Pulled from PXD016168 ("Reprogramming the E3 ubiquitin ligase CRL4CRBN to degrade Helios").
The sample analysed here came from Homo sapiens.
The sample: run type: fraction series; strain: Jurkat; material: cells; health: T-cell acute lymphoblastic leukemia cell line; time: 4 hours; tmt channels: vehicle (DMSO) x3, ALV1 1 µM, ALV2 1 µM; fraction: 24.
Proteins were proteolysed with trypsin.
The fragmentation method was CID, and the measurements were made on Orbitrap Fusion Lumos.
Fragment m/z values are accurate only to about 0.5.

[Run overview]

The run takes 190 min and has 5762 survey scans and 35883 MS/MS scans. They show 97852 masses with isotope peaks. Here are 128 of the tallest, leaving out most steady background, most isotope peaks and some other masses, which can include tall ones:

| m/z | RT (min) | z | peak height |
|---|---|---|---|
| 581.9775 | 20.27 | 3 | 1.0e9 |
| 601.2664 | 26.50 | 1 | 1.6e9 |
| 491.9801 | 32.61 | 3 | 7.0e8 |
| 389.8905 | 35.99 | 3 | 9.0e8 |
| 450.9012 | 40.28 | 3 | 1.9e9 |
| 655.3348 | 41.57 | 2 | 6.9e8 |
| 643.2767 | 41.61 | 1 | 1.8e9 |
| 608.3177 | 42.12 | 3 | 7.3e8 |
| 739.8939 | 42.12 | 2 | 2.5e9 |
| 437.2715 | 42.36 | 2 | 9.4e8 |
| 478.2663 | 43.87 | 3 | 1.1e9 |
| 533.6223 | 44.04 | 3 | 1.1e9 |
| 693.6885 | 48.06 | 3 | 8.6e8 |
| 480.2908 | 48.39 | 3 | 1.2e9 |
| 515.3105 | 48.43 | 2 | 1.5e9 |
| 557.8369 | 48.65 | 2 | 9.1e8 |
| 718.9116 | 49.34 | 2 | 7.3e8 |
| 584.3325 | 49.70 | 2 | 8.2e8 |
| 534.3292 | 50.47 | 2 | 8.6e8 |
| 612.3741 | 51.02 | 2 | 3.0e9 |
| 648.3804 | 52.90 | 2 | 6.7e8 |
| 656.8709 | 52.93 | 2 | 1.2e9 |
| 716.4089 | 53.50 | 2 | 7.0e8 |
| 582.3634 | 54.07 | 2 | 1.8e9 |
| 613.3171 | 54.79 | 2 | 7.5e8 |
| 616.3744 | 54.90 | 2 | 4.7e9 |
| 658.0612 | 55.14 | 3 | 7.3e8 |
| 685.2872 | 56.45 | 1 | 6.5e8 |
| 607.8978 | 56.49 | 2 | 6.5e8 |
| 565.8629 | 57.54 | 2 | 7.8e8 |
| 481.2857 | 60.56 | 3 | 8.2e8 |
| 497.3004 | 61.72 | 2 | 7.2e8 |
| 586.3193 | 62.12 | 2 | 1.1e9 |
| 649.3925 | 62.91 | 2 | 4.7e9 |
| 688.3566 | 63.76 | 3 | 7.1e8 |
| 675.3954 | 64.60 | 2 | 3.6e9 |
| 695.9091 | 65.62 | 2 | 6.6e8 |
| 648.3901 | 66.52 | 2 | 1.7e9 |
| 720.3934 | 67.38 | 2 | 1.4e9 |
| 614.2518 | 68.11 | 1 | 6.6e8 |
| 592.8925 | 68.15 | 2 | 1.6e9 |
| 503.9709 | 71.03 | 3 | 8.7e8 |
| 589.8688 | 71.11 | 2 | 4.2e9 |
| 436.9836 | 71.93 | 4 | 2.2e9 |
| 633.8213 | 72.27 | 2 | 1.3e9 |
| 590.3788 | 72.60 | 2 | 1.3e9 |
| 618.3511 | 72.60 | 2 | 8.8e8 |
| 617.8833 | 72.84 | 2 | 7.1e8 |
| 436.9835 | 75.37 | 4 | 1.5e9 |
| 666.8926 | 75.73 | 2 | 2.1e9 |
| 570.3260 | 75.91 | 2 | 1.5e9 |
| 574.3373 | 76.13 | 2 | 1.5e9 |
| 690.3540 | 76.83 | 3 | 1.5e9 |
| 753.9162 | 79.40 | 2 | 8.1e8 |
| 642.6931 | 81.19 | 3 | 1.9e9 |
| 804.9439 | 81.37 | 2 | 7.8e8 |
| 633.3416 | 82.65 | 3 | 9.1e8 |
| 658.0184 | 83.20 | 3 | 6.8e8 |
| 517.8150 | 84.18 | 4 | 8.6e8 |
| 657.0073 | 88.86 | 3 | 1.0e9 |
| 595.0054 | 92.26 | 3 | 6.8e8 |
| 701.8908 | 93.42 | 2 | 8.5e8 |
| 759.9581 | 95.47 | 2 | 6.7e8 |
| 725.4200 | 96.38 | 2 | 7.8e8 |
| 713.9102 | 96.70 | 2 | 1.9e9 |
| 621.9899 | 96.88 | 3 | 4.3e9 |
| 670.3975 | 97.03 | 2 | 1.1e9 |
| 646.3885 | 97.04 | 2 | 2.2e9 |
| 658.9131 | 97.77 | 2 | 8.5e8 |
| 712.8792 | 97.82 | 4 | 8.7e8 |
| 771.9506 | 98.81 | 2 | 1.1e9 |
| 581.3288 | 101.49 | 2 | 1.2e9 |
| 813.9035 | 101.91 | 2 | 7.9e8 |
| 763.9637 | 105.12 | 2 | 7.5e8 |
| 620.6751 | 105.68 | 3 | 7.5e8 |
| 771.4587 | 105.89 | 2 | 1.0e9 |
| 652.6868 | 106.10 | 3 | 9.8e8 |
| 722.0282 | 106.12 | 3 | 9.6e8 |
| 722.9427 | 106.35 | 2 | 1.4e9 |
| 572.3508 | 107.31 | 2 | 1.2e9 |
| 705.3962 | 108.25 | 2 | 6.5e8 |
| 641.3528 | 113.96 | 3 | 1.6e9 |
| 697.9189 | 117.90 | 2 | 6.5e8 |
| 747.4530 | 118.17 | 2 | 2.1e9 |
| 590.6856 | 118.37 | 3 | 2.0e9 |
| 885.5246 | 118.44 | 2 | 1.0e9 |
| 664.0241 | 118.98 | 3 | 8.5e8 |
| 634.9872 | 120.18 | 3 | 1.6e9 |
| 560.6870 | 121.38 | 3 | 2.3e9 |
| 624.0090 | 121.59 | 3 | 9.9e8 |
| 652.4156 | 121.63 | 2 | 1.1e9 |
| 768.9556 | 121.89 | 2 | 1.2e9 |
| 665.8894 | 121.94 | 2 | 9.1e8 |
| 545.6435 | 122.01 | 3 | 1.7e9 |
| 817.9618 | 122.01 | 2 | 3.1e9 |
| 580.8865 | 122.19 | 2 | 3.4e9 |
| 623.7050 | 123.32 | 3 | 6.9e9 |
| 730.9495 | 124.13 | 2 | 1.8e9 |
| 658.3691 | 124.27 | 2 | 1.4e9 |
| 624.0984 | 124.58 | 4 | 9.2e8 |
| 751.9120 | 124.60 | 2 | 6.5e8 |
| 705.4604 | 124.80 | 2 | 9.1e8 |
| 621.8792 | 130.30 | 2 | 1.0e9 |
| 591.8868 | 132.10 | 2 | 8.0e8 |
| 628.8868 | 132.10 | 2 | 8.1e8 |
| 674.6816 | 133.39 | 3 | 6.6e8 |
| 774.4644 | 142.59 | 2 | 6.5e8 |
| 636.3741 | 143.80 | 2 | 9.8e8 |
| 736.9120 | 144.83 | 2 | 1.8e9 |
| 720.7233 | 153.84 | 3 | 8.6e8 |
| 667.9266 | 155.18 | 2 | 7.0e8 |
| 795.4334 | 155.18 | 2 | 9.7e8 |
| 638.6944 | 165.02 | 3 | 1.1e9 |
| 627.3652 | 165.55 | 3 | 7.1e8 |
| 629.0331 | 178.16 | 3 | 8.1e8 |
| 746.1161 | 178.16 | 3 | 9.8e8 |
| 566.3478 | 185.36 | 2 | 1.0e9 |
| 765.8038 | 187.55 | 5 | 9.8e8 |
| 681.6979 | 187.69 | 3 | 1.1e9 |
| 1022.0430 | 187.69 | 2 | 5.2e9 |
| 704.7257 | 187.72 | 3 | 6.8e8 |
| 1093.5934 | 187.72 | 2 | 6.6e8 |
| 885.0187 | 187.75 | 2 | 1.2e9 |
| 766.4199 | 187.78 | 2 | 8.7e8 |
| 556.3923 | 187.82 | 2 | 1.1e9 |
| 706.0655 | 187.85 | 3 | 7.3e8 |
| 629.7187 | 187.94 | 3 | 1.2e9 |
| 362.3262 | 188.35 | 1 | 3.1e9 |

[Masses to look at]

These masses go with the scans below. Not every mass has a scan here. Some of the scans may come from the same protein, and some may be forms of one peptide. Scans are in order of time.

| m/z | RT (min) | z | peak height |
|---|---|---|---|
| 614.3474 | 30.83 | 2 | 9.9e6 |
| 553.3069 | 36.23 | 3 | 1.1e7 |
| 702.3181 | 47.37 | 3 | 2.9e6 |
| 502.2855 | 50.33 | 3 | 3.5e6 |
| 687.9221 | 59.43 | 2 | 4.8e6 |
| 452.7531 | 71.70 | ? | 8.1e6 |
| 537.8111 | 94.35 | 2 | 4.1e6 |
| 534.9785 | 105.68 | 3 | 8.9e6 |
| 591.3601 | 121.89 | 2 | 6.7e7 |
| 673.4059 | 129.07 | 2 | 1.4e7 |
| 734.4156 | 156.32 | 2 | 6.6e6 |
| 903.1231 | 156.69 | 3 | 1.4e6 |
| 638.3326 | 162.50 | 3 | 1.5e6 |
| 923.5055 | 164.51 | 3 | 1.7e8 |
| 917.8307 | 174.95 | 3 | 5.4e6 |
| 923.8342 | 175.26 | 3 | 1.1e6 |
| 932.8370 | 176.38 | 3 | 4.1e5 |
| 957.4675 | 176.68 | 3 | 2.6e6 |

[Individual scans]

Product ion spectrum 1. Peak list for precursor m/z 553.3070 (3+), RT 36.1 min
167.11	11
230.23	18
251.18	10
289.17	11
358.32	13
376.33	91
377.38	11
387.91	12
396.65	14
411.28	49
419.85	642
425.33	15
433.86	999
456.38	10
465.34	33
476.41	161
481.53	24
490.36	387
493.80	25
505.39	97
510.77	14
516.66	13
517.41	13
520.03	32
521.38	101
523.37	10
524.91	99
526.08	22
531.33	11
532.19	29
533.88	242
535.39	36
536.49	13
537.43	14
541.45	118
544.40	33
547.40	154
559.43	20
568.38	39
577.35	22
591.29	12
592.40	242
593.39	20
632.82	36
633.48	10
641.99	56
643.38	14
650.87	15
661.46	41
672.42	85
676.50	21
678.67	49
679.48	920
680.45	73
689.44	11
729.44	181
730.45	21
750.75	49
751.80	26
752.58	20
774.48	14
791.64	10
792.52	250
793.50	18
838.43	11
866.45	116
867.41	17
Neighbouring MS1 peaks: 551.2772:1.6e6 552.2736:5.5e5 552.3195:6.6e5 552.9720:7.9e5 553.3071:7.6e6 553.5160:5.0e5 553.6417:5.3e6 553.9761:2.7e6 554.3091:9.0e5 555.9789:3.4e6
Call: [TMT6plex]-QWQGHISSEK[TMT6plex]
Assignment confidence: very high, 99%
Protein: Zinc finger CCCH domain-containing protein 7A (ZC3H7A, Q8IWR0)
Matched peaks: {"376.33": "y1", "377.38": "y1 isotope", "433.86": "b5++", "465.34": "y6++", "490.36": "b6++", "493.80": "y7++", "505.39": "y2", "524.91": "b7-H2O++", "533.88": "b7++", "544.40": "b2", "547.40": "p-H2O+++", "568.38": "b8-H2O++", "577.35": "b8++", "592.40": "y3", "593.39": "y3 isotope", "632.82": "b9-H2O++", "661.46": "y4-H2O", "672.42": "b3", "679.48": "y4", "680.45": "y4 isotope", "729.44": "b4", "730.45": "b4 isotope", "792.52": "y5", "793.50": "y5 isotope", "866.45": "b5", "867.41": "b5 isotope"}

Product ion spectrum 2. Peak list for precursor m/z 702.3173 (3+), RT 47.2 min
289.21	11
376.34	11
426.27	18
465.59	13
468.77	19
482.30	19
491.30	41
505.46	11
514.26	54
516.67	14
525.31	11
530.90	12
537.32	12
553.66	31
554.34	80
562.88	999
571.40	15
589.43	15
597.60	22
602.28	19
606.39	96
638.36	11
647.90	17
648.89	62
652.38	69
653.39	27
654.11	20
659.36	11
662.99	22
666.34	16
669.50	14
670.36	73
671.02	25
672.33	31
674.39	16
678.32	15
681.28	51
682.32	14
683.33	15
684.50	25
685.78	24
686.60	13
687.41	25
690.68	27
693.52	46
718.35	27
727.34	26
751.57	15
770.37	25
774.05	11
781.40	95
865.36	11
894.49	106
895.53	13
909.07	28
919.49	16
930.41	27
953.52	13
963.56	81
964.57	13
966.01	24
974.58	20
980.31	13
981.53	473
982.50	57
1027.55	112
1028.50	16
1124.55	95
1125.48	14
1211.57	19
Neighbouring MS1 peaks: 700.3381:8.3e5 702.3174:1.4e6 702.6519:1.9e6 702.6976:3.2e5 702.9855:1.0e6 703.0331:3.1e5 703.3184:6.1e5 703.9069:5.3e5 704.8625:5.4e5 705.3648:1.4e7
Call: [TMT6plex]-C[Carbamidomethyl]FDELSPPC[Carbamidomethyl]SEQHNR
Assignment confidence: very high, 99%
Protein: Terminal uridylyltransferase 4 (TUT4, Q5TAX3)
Matched peaks: {"514.26": "y8++", "554.34": "y4", "562.88": "y9++", "606.39": "y10++", "652.38": "b3", "653.39": "b3 isotope", "662.99": "y11++", "718.35": "y12-H2O++", "727.34": "y12++", "770.37": "y6", "781.40": "b4", "894.49": "b5", "895.53": "b5 isotope", "909.07": "b13++", "930.41": "y7", "963.56": "b6-H2O", "964.57": "b6-H2O isotope", "966.01": "b14++", "981.53": "b6", "982.50": "b6 isotope", "1027.55": "y8", "1028.50": "y8 isotope", "1124.55": "y9", "1125.48": "y9 isotope"}

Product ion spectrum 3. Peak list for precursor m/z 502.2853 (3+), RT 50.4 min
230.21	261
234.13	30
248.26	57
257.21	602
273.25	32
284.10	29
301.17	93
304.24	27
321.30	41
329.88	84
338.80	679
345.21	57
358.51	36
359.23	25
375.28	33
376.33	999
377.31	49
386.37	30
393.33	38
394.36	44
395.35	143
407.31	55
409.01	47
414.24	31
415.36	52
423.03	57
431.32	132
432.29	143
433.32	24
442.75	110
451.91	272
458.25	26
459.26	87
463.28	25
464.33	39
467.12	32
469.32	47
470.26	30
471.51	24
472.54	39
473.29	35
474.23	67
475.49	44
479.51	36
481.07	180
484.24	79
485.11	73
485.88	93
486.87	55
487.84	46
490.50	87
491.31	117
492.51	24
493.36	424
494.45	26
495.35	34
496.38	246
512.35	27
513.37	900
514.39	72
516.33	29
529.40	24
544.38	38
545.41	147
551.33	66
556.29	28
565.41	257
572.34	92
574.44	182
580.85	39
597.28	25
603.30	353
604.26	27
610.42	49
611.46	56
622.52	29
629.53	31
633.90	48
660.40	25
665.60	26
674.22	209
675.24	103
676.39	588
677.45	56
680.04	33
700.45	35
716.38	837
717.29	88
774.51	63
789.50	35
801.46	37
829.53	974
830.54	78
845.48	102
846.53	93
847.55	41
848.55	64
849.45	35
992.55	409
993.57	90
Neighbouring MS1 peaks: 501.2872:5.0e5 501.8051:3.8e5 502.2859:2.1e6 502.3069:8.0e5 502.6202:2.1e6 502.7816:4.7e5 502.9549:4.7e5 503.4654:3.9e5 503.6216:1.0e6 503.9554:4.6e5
Call: [TMT6plex]-DEELIYHK[TMT6plex]
Assignment confidence: very high, 99%
Protein: Endothelin-converting enzyme 1 (ECE1, P42892)
Matched peaks: {"257.21": "y2++", "345.21": "b1", "376.33": "y1", "377.31": "y1 isotope", "395.35": "y4++", "451.91": "y5++", "474.23": "b2", "513.37": "y2", "514.39": "y2 isotope", "516.33": "y6++", "565.41": "b7++", "580.85": "y7++", "603.30": "b3", "604.26": "b3 isotope", "676.39": "y3", "677.45": "y3 isotope", "716.38": "b4", "717.29": "b4 isotope", "789.50": "y4", "829.53": "b5", "830.54": "b5 isotope", "992.55": "b6", "993.57": "b6 isotope"}

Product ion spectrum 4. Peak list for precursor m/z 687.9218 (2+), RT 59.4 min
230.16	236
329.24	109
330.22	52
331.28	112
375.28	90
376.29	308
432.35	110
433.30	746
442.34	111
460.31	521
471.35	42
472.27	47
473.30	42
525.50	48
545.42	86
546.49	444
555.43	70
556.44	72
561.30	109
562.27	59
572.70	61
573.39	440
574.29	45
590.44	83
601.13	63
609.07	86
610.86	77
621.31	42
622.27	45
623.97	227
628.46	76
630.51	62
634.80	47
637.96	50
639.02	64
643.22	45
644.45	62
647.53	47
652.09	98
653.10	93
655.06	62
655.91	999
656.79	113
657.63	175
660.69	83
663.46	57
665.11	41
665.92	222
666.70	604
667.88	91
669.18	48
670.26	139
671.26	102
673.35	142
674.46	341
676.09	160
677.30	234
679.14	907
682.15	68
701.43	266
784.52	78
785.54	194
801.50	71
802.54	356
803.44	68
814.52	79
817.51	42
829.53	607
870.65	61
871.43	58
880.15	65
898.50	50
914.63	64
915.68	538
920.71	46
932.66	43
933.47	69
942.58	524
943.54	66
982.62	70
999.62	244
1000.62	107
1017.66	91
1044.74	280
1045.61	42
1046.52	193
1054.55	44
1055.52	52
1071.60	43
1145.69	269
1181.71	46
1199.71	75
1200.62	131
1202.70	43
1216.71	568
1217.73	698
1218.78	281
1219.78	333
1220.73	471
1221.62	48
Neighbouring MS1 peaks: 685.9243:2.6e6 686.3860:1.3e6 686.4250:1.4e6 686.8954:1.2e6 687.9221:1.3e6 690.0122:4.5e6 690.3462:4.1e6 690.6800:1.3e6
Call: [TMT6plex]-TELQQIGK[TMT6plex]
Assignment confidence: very high, 99%
Protein: Terminal uridylyltransferase 4 (TUT4, Q5TAX3)
Matched peaks: {"331.28": "b1", "376.29": "y1", "432.35": "a2", "433.30": "y2", "442.34": "b2-H2O", "460.31": "b2", "545.42": "a3", "546.49": "y3", "555.43": "b3-H2O", "573.39": "b3", "574.29": "b3 isotope", "674.46": "y4", "679.14": "p-H2O++", "701.43": "b4", "784.52": "y5-H2O", "785.54": "y5-NH3", "801.50": "a5", "802.54": "y5", "803.44": "y5 isotope", "829.53": "b5", "914.63": "a6", "915.68": "y6", "942.58": "b6", "943.54": "b6 isotope", "982.62": "b7-NH3", "999.62": "b7", "1000.62": "b7 isotope", "1044.74": "y7", "1045.61": "y7 isotope"}

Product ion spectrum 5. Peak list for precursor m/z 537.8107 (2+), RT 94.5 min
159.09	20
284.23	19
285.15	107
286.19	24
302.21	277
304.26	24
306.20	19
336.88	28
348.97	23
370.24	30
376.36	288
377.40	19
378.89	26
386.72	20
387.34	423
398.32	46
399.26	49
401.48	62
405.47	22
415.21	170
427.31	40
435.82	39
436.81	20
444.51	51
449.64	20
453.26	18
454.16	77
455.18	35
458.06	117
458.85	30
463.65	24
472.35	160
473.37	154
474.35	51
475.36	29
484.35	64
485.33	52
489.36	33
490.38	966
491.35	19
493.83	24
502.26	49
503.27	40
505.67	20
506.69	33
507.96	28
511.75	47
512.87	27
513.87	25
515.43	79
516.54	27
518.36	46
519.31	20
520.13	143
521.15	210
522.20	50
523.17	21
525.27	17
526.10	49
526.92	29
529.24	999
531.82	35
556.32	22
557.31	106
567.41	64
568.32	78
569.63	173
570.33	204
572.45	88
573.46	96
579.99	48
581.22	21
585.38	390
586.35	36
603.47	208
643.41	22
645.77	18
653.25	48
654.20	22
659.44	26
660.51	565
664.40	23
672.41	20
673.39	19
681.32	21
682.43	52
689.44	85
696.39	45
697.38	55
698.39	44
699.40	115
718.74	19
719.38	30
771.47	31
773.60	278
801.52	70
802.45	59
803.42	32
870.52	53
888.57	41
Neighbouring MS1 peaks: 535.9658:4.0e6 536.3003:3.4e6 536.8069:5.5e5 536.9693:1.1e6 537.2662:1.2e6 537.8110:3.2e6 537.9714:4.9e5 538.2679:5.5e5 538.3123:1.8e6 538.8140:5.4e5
Call: WDLGLNK[TMT6plex]
Assignment confidence: very high, 99%
Protein: Regulator of nonsense transcripts 1 (UPF1, Q92900)
Matched peaks: {"285.15": "b2-NH3", "302.21": "b2", "376.36": "y1", "377.40": "y1 isotope", "387.34": "a3 or y5++", "415.21": "b3", "472.35": "b4 or y2-H2O", "490.38": "y2", "491.35": "y2 isotope", "529.24": "p-H2O++", "567.41": "b5-H2O", "585.38": "b5", "603.47": "y3", "660.51": "y4", "682.43": "b6-NH3", "699.40": "b6", "773.60": "y5", "888.57": "y6"}

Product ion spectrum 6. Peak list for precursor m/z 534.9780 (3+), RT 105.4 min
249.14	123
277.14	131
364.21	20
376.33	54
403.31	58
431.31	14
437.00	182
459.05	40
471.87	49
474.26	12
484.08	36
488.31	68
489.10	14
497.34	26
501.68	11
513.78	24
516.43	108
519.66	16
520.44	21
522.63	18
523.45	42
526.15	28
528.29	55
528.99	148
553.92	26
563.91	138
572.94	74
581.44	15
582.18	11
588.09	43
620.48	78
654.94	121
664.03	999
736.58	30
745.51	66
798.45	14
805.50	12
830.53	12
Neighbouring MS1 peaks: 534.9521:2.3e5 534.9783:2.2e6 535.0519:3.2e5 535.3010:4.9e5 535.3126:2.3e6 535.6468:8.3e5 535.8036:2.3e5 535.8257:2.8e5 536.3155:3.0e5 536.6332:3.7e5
Call: LYSLALHPNAFK[TMT6plex]
Assignment confidence: very high, 99%
Protein: DNA-dependent protein kinase catalytic subunit (PRKDC, P78527)
Matched peaks: {"249.14": "a2", "277.14": "b2", "376.33": "y1", "403.31": "y5++", "437.00": "y10-H2O+++", "471.87": "y6++", "523.45": "y2", "528.29": "y7++", "563.91": "y8++", "620.48": "y9++", "654.94": "y10-H2O++", "664.03": "y10++", "736.58": "y11-H2O++", "745.51": "y11++", "798.45": "b7"}

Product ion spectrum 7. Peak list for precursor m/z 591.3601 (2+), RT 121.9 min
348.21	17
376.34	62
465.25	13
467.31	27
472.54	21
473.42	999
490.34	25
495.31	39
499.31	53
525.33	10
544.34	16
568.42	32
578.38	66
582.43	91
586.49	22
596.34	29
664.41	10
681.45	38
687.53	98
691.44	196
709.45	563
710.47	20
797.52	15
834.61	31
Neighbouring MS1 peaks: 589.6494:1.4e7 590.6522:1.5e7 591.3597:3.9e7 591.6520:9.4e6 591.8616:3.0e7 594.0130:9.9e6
Call: IAYFTLPK[TMT6plex]
Assignment confidence: very high, 99%
Protein: Regulator of nonsense transcripts 1 (UPF1, Q92900)
Matched peaks: {"348.21": "b3", "376.34": "y1", "467.31": "a4", "473.42": "y2", "490.34": "y6-H2O++", "495.31": "b4", "499.31": "y6++", "578.38": "b5-H2O", "582.43": "p-H2O++", "586.49": "y3", "596.34": "b5", "681.45": "a6", "687.53": "y4", "691.44": "b6-H2O", "709.45": "b6", "710.47": "b6 isotope", "834.61": "y5"}

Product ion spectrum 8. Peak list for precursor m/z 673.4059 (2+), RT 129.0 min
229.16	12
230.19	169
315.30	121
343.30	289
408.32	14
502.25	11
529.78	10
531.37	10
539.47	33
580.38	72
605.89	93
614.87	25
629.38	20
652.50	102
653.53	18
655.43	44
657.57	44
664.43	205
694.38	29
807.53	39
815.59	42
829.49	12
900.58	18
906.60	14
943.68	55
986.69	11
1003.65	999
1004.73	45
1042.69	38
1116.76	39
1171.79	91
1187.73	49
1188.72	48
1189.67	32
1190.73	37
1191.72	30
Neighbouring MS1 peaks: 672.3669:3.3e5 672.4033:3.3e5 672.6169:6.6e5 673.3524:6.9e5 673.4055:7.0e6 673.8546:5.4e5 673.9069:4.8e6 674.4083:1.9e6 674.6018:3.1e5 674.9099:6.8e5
Call: [TMT6plex]-LPVLYQVER
Assignment confidence: very high, 99%
Protein: Acyl-coenzyme A thioesterase 8 (ACOT8, O14734)
Matched peaks: {"315.30": "a1", "343.30": "b1", "539.47": "b3", "652.50": "b4", "653.53": "b4 isotope", "664.43": "p-H2O++", "694.38": "y5", "807.53": "y6", "815.59": "b5", "943.68": "b6", "1003.65": "y8", "1004.73": "y8 isotope", "1042.69": "b7", "1171.79": "b8"}

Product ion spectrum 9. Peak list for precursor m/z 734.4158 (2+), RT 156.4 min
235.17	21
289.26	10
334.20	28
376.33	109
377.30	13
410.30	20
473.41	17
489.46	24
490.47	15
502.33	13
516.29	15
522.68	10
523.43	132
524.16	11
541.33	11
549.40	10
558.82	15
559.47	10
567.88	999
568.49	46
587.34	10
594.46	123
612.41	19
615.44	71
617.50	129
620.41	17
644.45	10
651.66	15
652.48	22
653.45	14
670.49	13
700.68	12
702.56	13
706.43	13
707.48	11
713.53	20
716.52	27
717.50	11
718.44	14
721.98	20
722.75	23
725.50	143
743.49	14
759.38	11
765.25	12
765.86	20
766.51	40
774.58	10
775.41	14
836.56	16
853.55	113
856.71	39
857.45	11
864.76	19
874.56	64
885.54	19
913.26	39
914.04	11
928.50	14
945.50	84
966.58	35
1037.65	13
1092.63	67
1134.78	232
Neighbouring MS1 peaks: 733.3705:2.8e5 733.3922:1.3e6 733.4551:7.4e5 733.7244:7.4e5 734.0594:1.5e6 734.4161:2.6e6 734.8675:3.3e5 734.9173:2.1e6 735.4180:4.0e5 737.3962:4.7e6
Call: AYVPALQMAFK[TMT6plex]
Assignment confidence: very high, 99%
Protein: DNA-dependent protein kinase catalytic subunit (PRKDC, P78527)
Matched peaks: {"235.17": "b2", "334.20": "b3", "376.33": "y1", "377.30": "y1 isotope", "523.43": "y2", "567.88": "y8++", "594.46": "y3", "615.44": "b6", "617.50": "y9++", "853.55": "y5", "874.56": "b8", "945.50": "b9", "966.58": "y6", "1092.63": "b10", "1134.78": "y8"}

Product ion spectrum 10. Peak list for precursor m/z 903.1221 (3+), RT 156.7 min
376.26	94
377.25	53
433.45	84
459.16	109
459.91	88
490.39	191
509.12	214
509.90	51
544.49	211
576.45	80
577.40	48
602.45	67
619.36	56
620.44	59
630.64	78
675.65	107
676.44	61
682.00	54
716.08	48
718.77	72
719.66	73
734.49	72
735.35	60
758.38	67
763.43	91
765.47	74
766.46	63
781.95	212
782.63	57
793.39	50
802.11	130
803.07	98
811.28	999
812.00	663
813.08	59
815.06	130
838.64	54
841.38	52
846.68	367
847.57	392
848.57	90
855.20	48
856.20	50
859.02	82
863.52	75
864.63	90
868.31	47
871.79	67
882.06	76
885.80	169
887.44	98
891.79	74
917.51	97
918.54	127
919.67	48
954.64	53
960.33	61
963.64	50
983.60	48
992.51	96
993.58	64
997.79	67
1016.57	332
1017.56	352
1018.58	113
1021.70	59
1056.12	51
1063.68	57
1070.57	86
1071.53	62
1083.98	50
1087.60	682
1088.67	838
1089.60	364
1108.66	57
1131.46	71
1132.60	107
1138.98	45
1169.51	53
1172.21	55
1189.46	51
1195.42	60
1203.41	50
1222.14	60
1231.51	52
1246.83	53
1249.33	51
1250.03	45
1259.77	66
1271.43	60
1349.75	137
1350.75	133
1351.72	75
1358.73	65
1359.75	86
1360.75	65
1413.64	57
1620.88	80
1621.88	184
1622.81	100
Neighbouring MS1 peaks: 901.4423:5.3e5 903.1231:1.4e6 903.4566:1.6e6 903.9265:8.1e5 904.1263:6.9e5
Call: [TMT6plex]-FPQDEAVAPSSPFLEEDEGGK[TMT6plex]
Assignment confidence: very high, 99%
Protein: RAB6A-GEF complex partner protein 2 (RGP1, Q92546)
Matched peaks: {"376.26": "y1", "433.45": "y2", "490.39": "y3", "544.49": "b8++ or y8-H2O++", "602.45": "b3", "619.36": "y4", "675.65": "y10++", "734.49": "y5", "802.11": "b13++ or y13-H2O++", "811.28": "y13++", "846.68": "y14++", "863.52": "y6", "917.51": "b6", "992.51": "y7", "993.58": "y7 isotope", "1016.57": "b7", "1070.57": "b8-NH3", "1071.53": "b8-NH3 isotope", "1087.60": "b8", "1349.75": "y10", "1350.75": "y10 isotope", "1358.73": "b11", "1620.88": "y13"}

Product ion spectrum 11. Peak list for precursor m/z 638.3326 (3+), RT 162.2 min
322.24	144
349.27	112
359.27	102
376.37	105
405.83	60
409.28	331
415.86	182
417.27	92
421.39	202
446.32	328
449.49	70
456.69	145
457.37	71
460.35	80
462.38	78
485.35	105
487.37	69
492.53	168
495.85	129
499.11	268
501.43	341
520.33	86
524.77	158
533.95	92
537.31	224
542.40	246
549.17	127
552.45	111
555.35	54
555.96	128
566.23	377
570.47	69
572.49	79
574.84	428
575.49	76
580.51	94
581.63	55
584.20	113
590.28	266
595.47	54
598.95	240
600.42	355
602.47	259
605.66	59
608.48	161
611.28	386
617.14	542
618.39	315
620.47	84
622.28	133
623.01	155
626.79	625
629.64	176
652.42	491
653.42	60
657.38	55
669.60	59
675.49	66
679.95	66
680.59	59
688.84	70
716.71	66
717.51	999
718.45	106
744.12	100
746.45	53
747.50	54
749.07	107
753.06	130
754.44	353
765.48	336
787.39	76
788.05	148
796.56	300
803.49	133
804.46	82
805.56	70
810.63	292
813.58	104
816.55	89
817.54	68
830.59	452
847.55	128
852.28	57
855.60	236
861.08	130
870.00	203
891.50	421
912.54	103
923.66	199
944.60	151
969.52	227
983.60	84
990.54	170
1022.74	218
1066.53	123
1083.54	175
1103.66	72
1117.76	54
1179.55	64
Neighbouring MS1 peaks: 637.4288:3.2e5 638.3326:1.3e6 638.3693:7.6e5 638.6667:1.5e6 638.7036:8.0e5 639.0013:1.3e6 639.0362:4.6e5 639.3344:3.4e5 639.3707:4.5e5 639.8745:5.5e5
Call: [TMT6plex]-MVSAVLNGM[Oxidation]LDQSFR
Assignment confidence: very high, 99%
Protein: DNA-dependent protein kinase catalytic subunit (PRKDC, P78527)
Matched peaks: {"322.24": "y2", "409.28": "y3", "460.35": "b2", "485.35": "y8++", "492.53": "b8-H2O++", "501.43": "b8++", "520.33": "y4-NH3", "537.31": "y4", "542.40": "y9++", "574.84": "b9++", "598.95": "y10++", "600.42": "b4-H2O", "652.42": "y5", "653.42": "y5 isotope", "679.95": "b11-H2O++", "688.84": "b11++", "717.51": "b5", "718.45": "b5 isotope", "744.12": "b12-H2O++", "747.50": "y6-H2O", "753.06": "b12++", "765.48": "y6", "796.56": "b13++", "830.59": "b6", "870.00": "b14++", "912.54": "y7", "944.60": "b7", "969.52": "y8", "983.60": "b8-H2O", "1066.53": "y9-NH3", "1083.54": "y9"}

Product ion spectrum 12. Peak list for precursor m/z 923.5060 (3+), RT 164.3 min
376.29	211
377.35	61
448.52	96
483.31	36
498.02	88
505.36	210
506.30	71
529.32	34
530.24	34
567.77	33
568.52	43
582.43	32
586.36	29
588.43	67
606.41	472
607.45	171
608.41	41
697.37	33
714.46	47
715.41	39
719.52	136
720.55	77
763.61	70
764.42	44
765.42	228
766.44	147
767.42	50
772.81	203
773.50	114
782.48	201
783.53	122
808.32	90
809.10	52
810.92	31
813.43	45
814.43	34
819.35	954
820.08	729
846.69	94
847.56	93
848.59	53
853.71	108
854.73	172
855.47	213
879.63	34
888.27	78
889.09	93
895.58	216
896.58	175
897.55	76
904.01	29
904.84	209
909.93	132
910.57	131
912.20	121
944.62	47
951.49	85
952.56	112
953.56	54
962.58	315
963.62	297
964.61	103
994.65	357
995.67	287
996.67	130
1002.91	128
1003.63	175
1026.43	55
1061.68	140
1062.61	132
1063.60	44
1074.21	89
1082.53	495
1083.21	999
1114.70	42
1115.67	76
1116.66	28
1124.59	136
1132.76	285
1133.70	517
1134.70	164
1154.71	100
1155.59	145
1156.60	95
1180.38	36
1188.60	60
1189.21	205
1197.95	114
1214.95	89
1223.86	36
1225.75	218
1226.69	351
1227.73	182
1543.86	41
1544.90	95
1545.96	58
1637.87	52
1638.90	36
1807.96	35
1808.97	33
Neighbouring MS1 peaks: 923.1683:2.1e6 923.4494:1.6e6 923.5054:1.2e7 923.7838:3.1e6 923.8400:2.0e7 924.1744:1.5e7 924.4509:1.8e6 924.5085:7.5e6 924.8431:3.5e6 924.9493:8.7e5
Call: [TMT6plex]-QGNGPVLVC[Carbamidomethyl]APSNIAVDQLTEK[TMT6plex]
Assignment confidence: very high, 99%
Protein: Regulator of nonsense transcripts 1 (UPF1, Q92900)
Matched peaks: {"376.29": "y1", "377.35": "y1 isotope", "498.02": "b8++", "505.36": "y2", "506.30": "y2 isotope", "529.32": "b3", "586.36": "b4", "588.43": "y3-H2O", "606.41": "y3", "607.45": "y3 isotope", "719.52": "y4", "720.55": "y4 isotope", "763.61": "y12-H2O++", "765.42": "b6-NH3", "766.44": "b6-NH3 isotope", "772.81": "y12++", "782.48": "b6", "783.53": "b6 isotope", "808.32": "y13++", "819.35": "b14++", "847.56": "y5", "848.59": "y5 isotope", "854.73": "b15++", "888.27": "y14++", "895.58": "b7", "904.01": "b16++", "944.62": "y6-H2O", "952.56": "b17-H2O++", "962.58": "y6", "994.65": "b8", "995.67": "b8 isotope", "1061.68": "y7", "1082.53": "b19++", "1083.21": "y18-H2O++", "1114.70": "y8-H2O", "1115.67": "y8-NH3", "1116.66": "y8-NH3 isotope", "1132.76": "y8 or b20++", "1154.71": "b9", "1225.75": "b10", "1543.86": "y12"}

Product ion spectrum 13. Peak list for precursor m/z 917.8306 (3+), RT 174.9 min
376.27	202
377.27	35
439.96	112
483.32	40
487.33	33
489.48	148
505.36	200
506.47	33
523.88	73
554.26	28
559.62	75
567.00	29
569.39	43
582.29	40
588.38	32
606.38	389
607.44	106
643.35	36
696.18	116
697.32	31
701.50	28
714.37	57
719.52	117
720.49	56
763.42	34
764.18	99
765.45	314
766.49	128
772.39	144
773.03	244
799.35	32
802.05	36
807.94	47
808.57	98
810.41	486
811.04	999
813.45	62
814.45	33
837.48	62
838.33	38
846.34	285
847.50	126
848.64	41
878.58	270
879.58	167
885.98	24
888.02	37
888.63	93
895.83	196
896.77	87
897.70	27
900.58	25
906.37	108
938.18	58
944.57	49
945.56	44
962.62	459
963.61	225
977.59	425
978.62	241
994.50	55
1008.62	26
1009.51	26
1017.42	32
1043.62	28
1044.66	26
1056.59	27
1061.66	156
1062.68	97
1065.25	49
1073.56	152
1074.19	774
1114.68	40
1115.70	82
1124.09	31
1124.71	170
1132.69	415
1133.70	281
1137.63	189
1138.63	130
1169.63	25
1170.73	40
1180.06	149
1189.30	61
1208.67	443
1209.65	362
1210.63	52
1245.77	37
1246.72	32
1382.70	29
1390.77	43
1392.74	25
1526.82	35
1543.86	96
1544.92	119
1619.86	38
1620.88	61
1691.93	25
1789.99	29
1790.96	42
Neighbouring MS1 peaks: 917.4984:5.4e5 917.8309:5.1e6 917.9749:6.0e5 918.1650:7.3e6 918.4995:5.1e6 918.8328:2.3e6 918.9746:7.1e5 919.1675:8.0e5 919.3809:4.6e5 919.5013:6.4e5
Against scan 12, this peptide measures about 17.03 Da lighter. Recurring here: scan 12's y4, y5, y6, y7, y12, y12++, y13++ and y14++. Moved by the same mass, divided by the ion's charge: that scan's b4 to 569.39, b6 to 765.45, b7 to 878.58, b8 to 977.59, b8++ to 489.48.
Call: [TMT6plex]-QGN[Ammonia-loss]GPVLVC[Carbamidomethyl]APSNIAVDQLTEK[TMT6plex]
Assignment confidence: low, 55%
Competing matches: [TMT6plex]-Q[Ammonia-loss]GNGPVLVC[Carbamidomethyl]APSNIAVDQLTEK[TMT6plex] - very low, 15%
Protein: Regulator of nonsense transcripts 1 (UPF1, Q92900), if the peptide is right
Matched peaks for the first candidate: {"376.27": "y1", "377.27": "y1 isotope", "439.96": "b7++", "487.33": "y2-H2O", "489.48": "b8++", "505.36": "y2", "506.47": "y2 isotope", "567.00": "y8++", "569.39": "b4", "588.38": "y3-H2O", "606.38": "y3", "607.44": "y3 isotope", "701.50": "y4-H2O", "719.52": "y4", "720.49": "y4 isotope", "765.45": "b6", "766.49": "b6 isotope", "772.39": "y12++", "807.94": "y13++", "810.41": "b14++", "846.34": "b15++", "847.50": "y5", "848.64": "y5 isotope", "878.58": "b7", "879.58": "b7 isotope", "888.02": "y14++", "895.83": "b16++", "962.62": "y6", "963.61": "y6 isotope", "977.59": "b8", "978.62": "b8 isotope", "1061.66": "y7", "1062.68": "y7 isotope", "1073.56": "b19++", "1114.68": "y8-H2O", "1124.09": "b20++", "1132.69": "y8", "1133.70": "y8 isotope", "1137.63": "b9", "1138.63": "b9 isotope", "1208.67": "b10", "1209.65": "b10 isotope", "1245.77": "y9", "1246.72": "y9 isotope", "1392.74": "b12", "1526.82": "y12-NH3", "1543.86": "y12", "1619.86": "b14", "1789.99": "b16"}

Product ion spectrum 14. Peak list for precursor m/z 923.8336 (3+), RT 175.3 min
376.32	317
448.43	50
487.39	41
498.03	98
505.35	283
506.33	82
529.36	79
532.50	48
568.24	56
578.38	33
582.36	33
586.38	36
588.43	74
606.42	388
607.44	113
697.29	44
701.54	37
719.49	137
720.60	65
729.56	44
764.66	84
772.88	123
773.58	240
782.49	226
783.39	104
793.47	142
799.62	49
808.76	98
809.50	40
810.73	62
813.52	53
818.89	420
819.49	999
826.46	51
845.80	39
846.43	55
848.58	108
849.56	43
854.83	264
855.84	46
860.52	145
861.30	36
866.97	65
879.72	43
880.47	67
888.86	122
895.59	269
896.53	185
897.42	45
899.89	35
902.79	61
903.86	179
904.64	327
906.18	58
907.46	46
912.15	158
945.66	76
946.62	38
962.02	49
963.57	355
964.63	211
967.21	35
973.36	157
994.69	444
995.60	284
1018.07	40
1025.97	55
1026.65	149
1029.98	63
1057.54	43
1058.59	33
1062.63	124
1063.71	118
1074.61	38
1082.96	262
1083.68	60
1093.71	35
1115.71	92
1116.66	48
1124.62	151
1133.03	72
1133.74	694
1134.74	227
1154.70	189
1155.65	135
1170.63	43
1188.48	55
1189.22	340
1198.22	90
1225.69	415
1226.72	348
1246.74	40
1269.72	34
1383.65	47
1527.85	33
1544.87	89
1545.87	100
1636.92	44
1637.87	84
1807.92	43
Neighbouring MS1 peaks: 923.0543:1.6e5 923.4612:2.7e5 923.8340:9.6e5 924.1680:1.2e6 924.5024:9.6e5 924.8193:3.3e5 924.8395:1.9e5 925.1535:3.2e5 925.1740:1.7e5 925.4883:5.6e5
Compared with scan 12, this peptide measures about 0.98 Da heavier. Shared peaks include scan 12's b16++, b19++, y1, y2, y3, y4, y12++ and y13++.
Call: [TMT6plex]-QGNGPVLVC[Carbamidomethyl]APSNIAVDQ[Deamidated]LTEK[TMT6plex]
Assignment confidence: high, 95%
Protein: Regulator of nonsense transcripts 1 (UPF1, Q92900)
Matched peaks: {"376.32": "y1", "487.39": "y2-H2O", "498.03": "b8++", "505.35": "y2", "506.33": "y2 isotope", "529.36": "b3", "586.38": "b4", "588.43": "y3-H2O", "606.42": "y3", "607.44": "y3 isotope", "701.54": "y4-H2O", "719.49": "y4", "720.60": "y4 isotope", "772.88": "y12++", "782.49": "b6", "783.39": "b6 isotope", "808.76": "y13++", "818.89": "b14++", "848.58": "y5", "849.56": "y5 isotope", "854.83": "b15++", "888.86": "y14++", "895.59": "b7", "896.53": "b7 isotope", "903.86": "b16++", "963.57": "y6", "964.63": "y6 isotope", "994.69": "b8 or y16++", "1062.63": "y7", "1082.96": "b19++", "1083.68": "y18-H2O++", "1115.71": "y8-H2O", "1133.74": "y8", "1134.74": "y8 isotope", "1154.70": "b9", "1155.65": "b9 isotope", "1225.69": "b10", "1226.72": "b10 isotope", "1246.74": "y9", "1527.85": "y12-NH3", "1544.87": "y12", "1545.87": "y12 isotope", "1636.92": "b14"}

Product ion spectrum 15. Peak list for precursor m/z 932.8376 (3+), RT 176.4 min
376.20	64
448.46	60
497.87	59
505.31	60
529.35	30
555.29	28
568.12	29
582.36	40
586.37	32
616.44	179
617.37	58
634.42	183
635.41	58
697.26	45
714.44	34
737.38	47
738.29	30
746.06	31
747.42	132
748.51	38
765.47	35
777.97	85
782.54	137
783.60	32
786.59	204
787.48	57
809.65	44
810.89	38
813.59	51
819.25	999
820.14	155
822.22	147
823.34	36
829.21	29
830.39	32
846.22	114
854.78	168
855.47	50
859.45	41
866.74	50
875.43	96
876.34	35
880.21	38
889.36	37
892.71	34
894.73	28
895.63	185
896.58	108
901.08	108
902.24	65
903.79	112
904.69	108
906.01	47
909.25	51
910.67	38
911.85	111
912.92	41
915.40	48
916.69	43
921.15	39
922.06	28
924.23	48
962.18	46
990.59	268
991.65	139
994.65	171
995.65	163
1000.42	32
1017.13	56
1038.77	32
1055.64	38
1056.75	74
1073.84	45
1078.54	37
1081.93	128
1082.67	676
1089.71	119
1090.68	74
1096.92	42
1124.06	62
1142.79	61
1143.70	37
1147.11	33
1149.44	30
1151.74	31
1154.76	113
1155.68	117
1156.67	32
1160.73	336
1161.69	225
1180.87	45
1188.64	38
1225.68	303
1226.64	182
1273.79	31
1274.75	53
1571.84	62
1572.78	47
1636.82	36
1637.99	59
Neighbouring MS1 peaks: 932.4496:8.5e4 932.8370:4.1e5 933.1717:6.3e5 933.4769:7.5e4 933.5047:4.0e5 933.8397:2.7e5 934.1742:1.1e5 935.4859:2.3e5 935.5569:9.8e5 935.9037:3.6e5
Against scan 12, the neutral mass is about 27.99 Da heavier. Recurring here: scan 12's b6, b7, b8, b9, b10, b14++, b15++ and y2. Moved by the same mass: that scan's y3 to 634.42, y4 to 747.42, y5 to 875.43, y6 to 990.59, y7 to 1089.71.
Call: [TMT6plex]-QGNGPVLVC[Carbamidomethyl]APSNIAVDQLT[Formyl]EK[TMT6plex]
Assignment confidence: high, 90%
Protein: Regulator of nonsense transcripts 1 (UPF1, Q92900)
Matched peaks: {"505.31": "y2", "529.35": "b3", "586.37": "b4", "616.44": "y3-H2O", "634.42": "y3", "635.41": "y3 isotope", "747.42": "y4", "748.51": "y4 isotope", "765.47": "b6-NH3", "782.54": "b6", "783.60": "b6 isotope", "786.59": "y12++", "819.25": "b14++", "822.22": "y13++", "854.78": "b15++", "875.43": "y5", "876.34": "y5 isotope", "895.63": "b7", "896.58": "b7 isotope", "990.59": "y6", "991.65": "y6 isotope", "994.65": "b8", "1089.71": "y7", "1090.68": "y7 isotope", "1142.79": "y8-H2O", "1154.76": "b9", "1160.73": "y8", "1161.69": "y8 isotope", "1225.68": "b10", "1226.64": "b10 isotope", "1273.79": "y9", "1571.84": "y12", "1572.78": "y12 isotope"}

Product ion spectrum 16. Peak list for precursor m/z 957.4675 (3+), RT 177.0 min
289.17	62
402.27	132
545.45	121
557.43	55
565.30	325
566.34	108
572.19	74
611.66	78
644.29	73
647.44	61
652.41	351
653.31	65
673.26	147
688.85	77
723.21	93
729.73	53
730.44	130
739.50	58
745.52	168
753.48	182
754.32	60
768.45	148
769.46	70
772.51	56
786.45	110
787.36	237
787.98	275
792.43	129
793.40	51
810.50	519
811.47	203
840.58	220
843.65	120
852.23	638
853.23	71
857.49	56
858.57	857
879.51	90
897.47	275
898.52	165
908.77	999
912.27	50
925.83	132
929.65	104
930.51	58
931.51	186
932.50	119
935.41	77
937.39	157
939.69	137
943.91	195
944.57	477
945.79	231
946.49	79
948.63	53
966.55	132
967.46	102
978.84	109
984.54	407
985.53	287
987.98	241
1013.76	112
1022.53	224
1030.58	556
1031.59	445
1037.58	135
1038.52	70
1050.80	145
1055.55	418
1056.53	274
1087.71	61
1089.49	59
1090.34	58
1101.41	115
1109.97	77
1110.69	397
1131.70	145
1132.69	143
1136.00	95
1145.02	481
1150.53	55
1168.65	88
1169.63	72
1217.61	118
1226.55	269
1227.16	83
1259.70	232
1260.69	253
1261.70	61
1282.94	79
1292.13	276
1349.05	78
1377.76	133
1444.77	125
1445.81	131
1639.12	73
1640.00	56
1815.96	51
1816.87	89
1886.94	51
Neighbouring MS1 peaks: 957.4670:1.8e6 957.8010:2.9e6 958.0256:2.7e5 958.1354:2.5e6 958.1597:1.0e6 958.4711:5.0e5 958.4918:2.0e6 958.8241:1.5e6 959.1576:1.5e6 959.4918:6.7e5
Call: [TMT6plex]-PM[Oxidation]FFYVTQGQEEIASSGTSYLNR
Assignment confidence: very high, 99%
Protein: Regulator of nonsense transcripts 1 (UPF1, Q92900)
Matched peaks: {"289.17": "y2", "402.27": "y3", "565.30": "y4", "566.34": "y4 isotope", "652.41": "y5", "653.31": "y5 isotope", "753.48": "y6", "754.32": "y6 isotope", "768.45": "b4", "769.46": "b4 isotope", "787.36": "b11++", "792.43": "y7-H2O", "810.50": "y7", "811.47": "y7 isotope", "852.23": "b12++", "879.51": "y8-H2O", "897.47": "y8", "898.52": "y8 isotope", "908.77": "b13++", "931.51": "b5", "932.50": "b5 isotope", "943.91": "b14++", "966.55": "y9-H2O", "984.54": "y9", "985.53": "y9 isotope", "1030.58": "b6", "1031.59": "b6 isotope", "1037.58": "y10-H2O", "1050.80": "b17-H2O++", "1055.55": "y10", "1056.53": "y10 isotope", "1131.70": "b7", "1168.65": "y11", "1169.63": "y11 isotope", "1259.70": "b8", "1444.77": "b10", "1445.81": "b10 isotope", "1815.96": "b13", "1886.94": "b14"}

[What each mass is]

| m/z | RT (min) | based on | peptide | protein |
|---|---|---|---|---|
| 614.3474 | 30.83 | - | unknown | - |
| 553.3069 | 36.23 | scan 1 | [TMT6plex]-QWQGHISSEK[TMT6plex] | ZC3H7A |
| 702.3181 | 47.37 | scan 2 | [TMT6plex]-C[Carbamidomethyl]FDELSPPC[Carbamidomethyl]SEQHNR | TUT4 |
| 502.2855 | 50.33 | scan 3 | [TMT6plex]-DEELIYHK[TMT6plex] | ECE1 |
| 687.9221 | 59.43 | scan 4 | [TMT6plex]-TELQQIGK[TMT6plex] | TUT4 |
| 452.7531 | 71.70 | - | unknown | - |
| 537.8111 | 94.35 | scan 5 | WDLGLNK[TMT6plex] | UPF1 |
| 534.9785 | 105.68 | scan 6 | LYSLALHPNAFK[TMT6plex] | PRKDC |
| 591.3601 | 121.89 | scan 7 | IAYFTLPK[TMT6plex] | UPF1 |
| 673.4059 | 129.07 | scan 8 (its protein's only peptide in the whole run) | [TMT6plex]-LPVLYQVER | ACOT8 (rests on one peptide) |
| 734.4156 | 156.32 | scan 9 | AYVPALQMAFK[TMT6plex] | PRKDC |
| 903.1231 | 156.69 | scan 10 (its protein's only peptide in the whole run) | [TMT6plex]-FPQDEAVAPSSPFLEEDEGGK[TMT6plex] | RGP1 (rests on one peptide) |
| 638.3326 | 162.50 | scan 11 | [TMT6plex]-MVSAVLNGM[Oxidation]LDQSFR | PRKDC |
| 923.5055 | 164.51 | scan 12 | [TMT6plex]-QGNGPVLVC[Carbamidomethyl]APSNIAVDQLTEK[TMT6plex] | UPF1 |
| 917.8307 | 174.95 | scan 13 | [TMT6plex]-QGN[Ammonia-loss]GPVLVC[Carbamidomethyl]APSNIAVDQLTEK[TMT6plex] (uncertain) | UPF1, if the peptide is right |
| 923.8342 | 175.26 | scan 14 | [TMT6plex]-QGNGPVLVC[Carbamidomethyl]APSNIAVDQ[Deamidated]LTEK[TMT6plex] | UPF1 |
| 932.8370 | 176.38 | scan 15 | [TMT6plex]-QGNGPVLVC[Carbamidomethyl]APSNIAVDQLT[Formyl]EK[TMT6plex] | UPF1 |
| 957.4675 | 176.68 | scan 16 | [TMT6plex]-PM[Oxidation]FFYVTQGQEEIASSGTSYLNR | UPF1 |

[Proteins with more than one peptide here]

- Scans 2 and 4: 2 peptides of Terminal uridylyltransferase 4 (TUT4, Q5TAX3). These scans cover residues 175-182 and 958-972 of its 1644 residues.
- Scans 5, 7, 12, 14, 15 and 16: 4 peptides of Regulator of nonsense transcripts 1 (UPF1, Q92900). These scans cover residues 333-339, 342-349, 523-544 and 756-778 of its 1129 residues. Scan 13 may belong here too.
- Scans 6, 9 and 11: 3 peptides of DNA-dependent protein kinase catalytic subunit (PRKDC, P78527). These scans cover residues 747-757, 1063-1074 and 1592-1606 of its 4128 residues.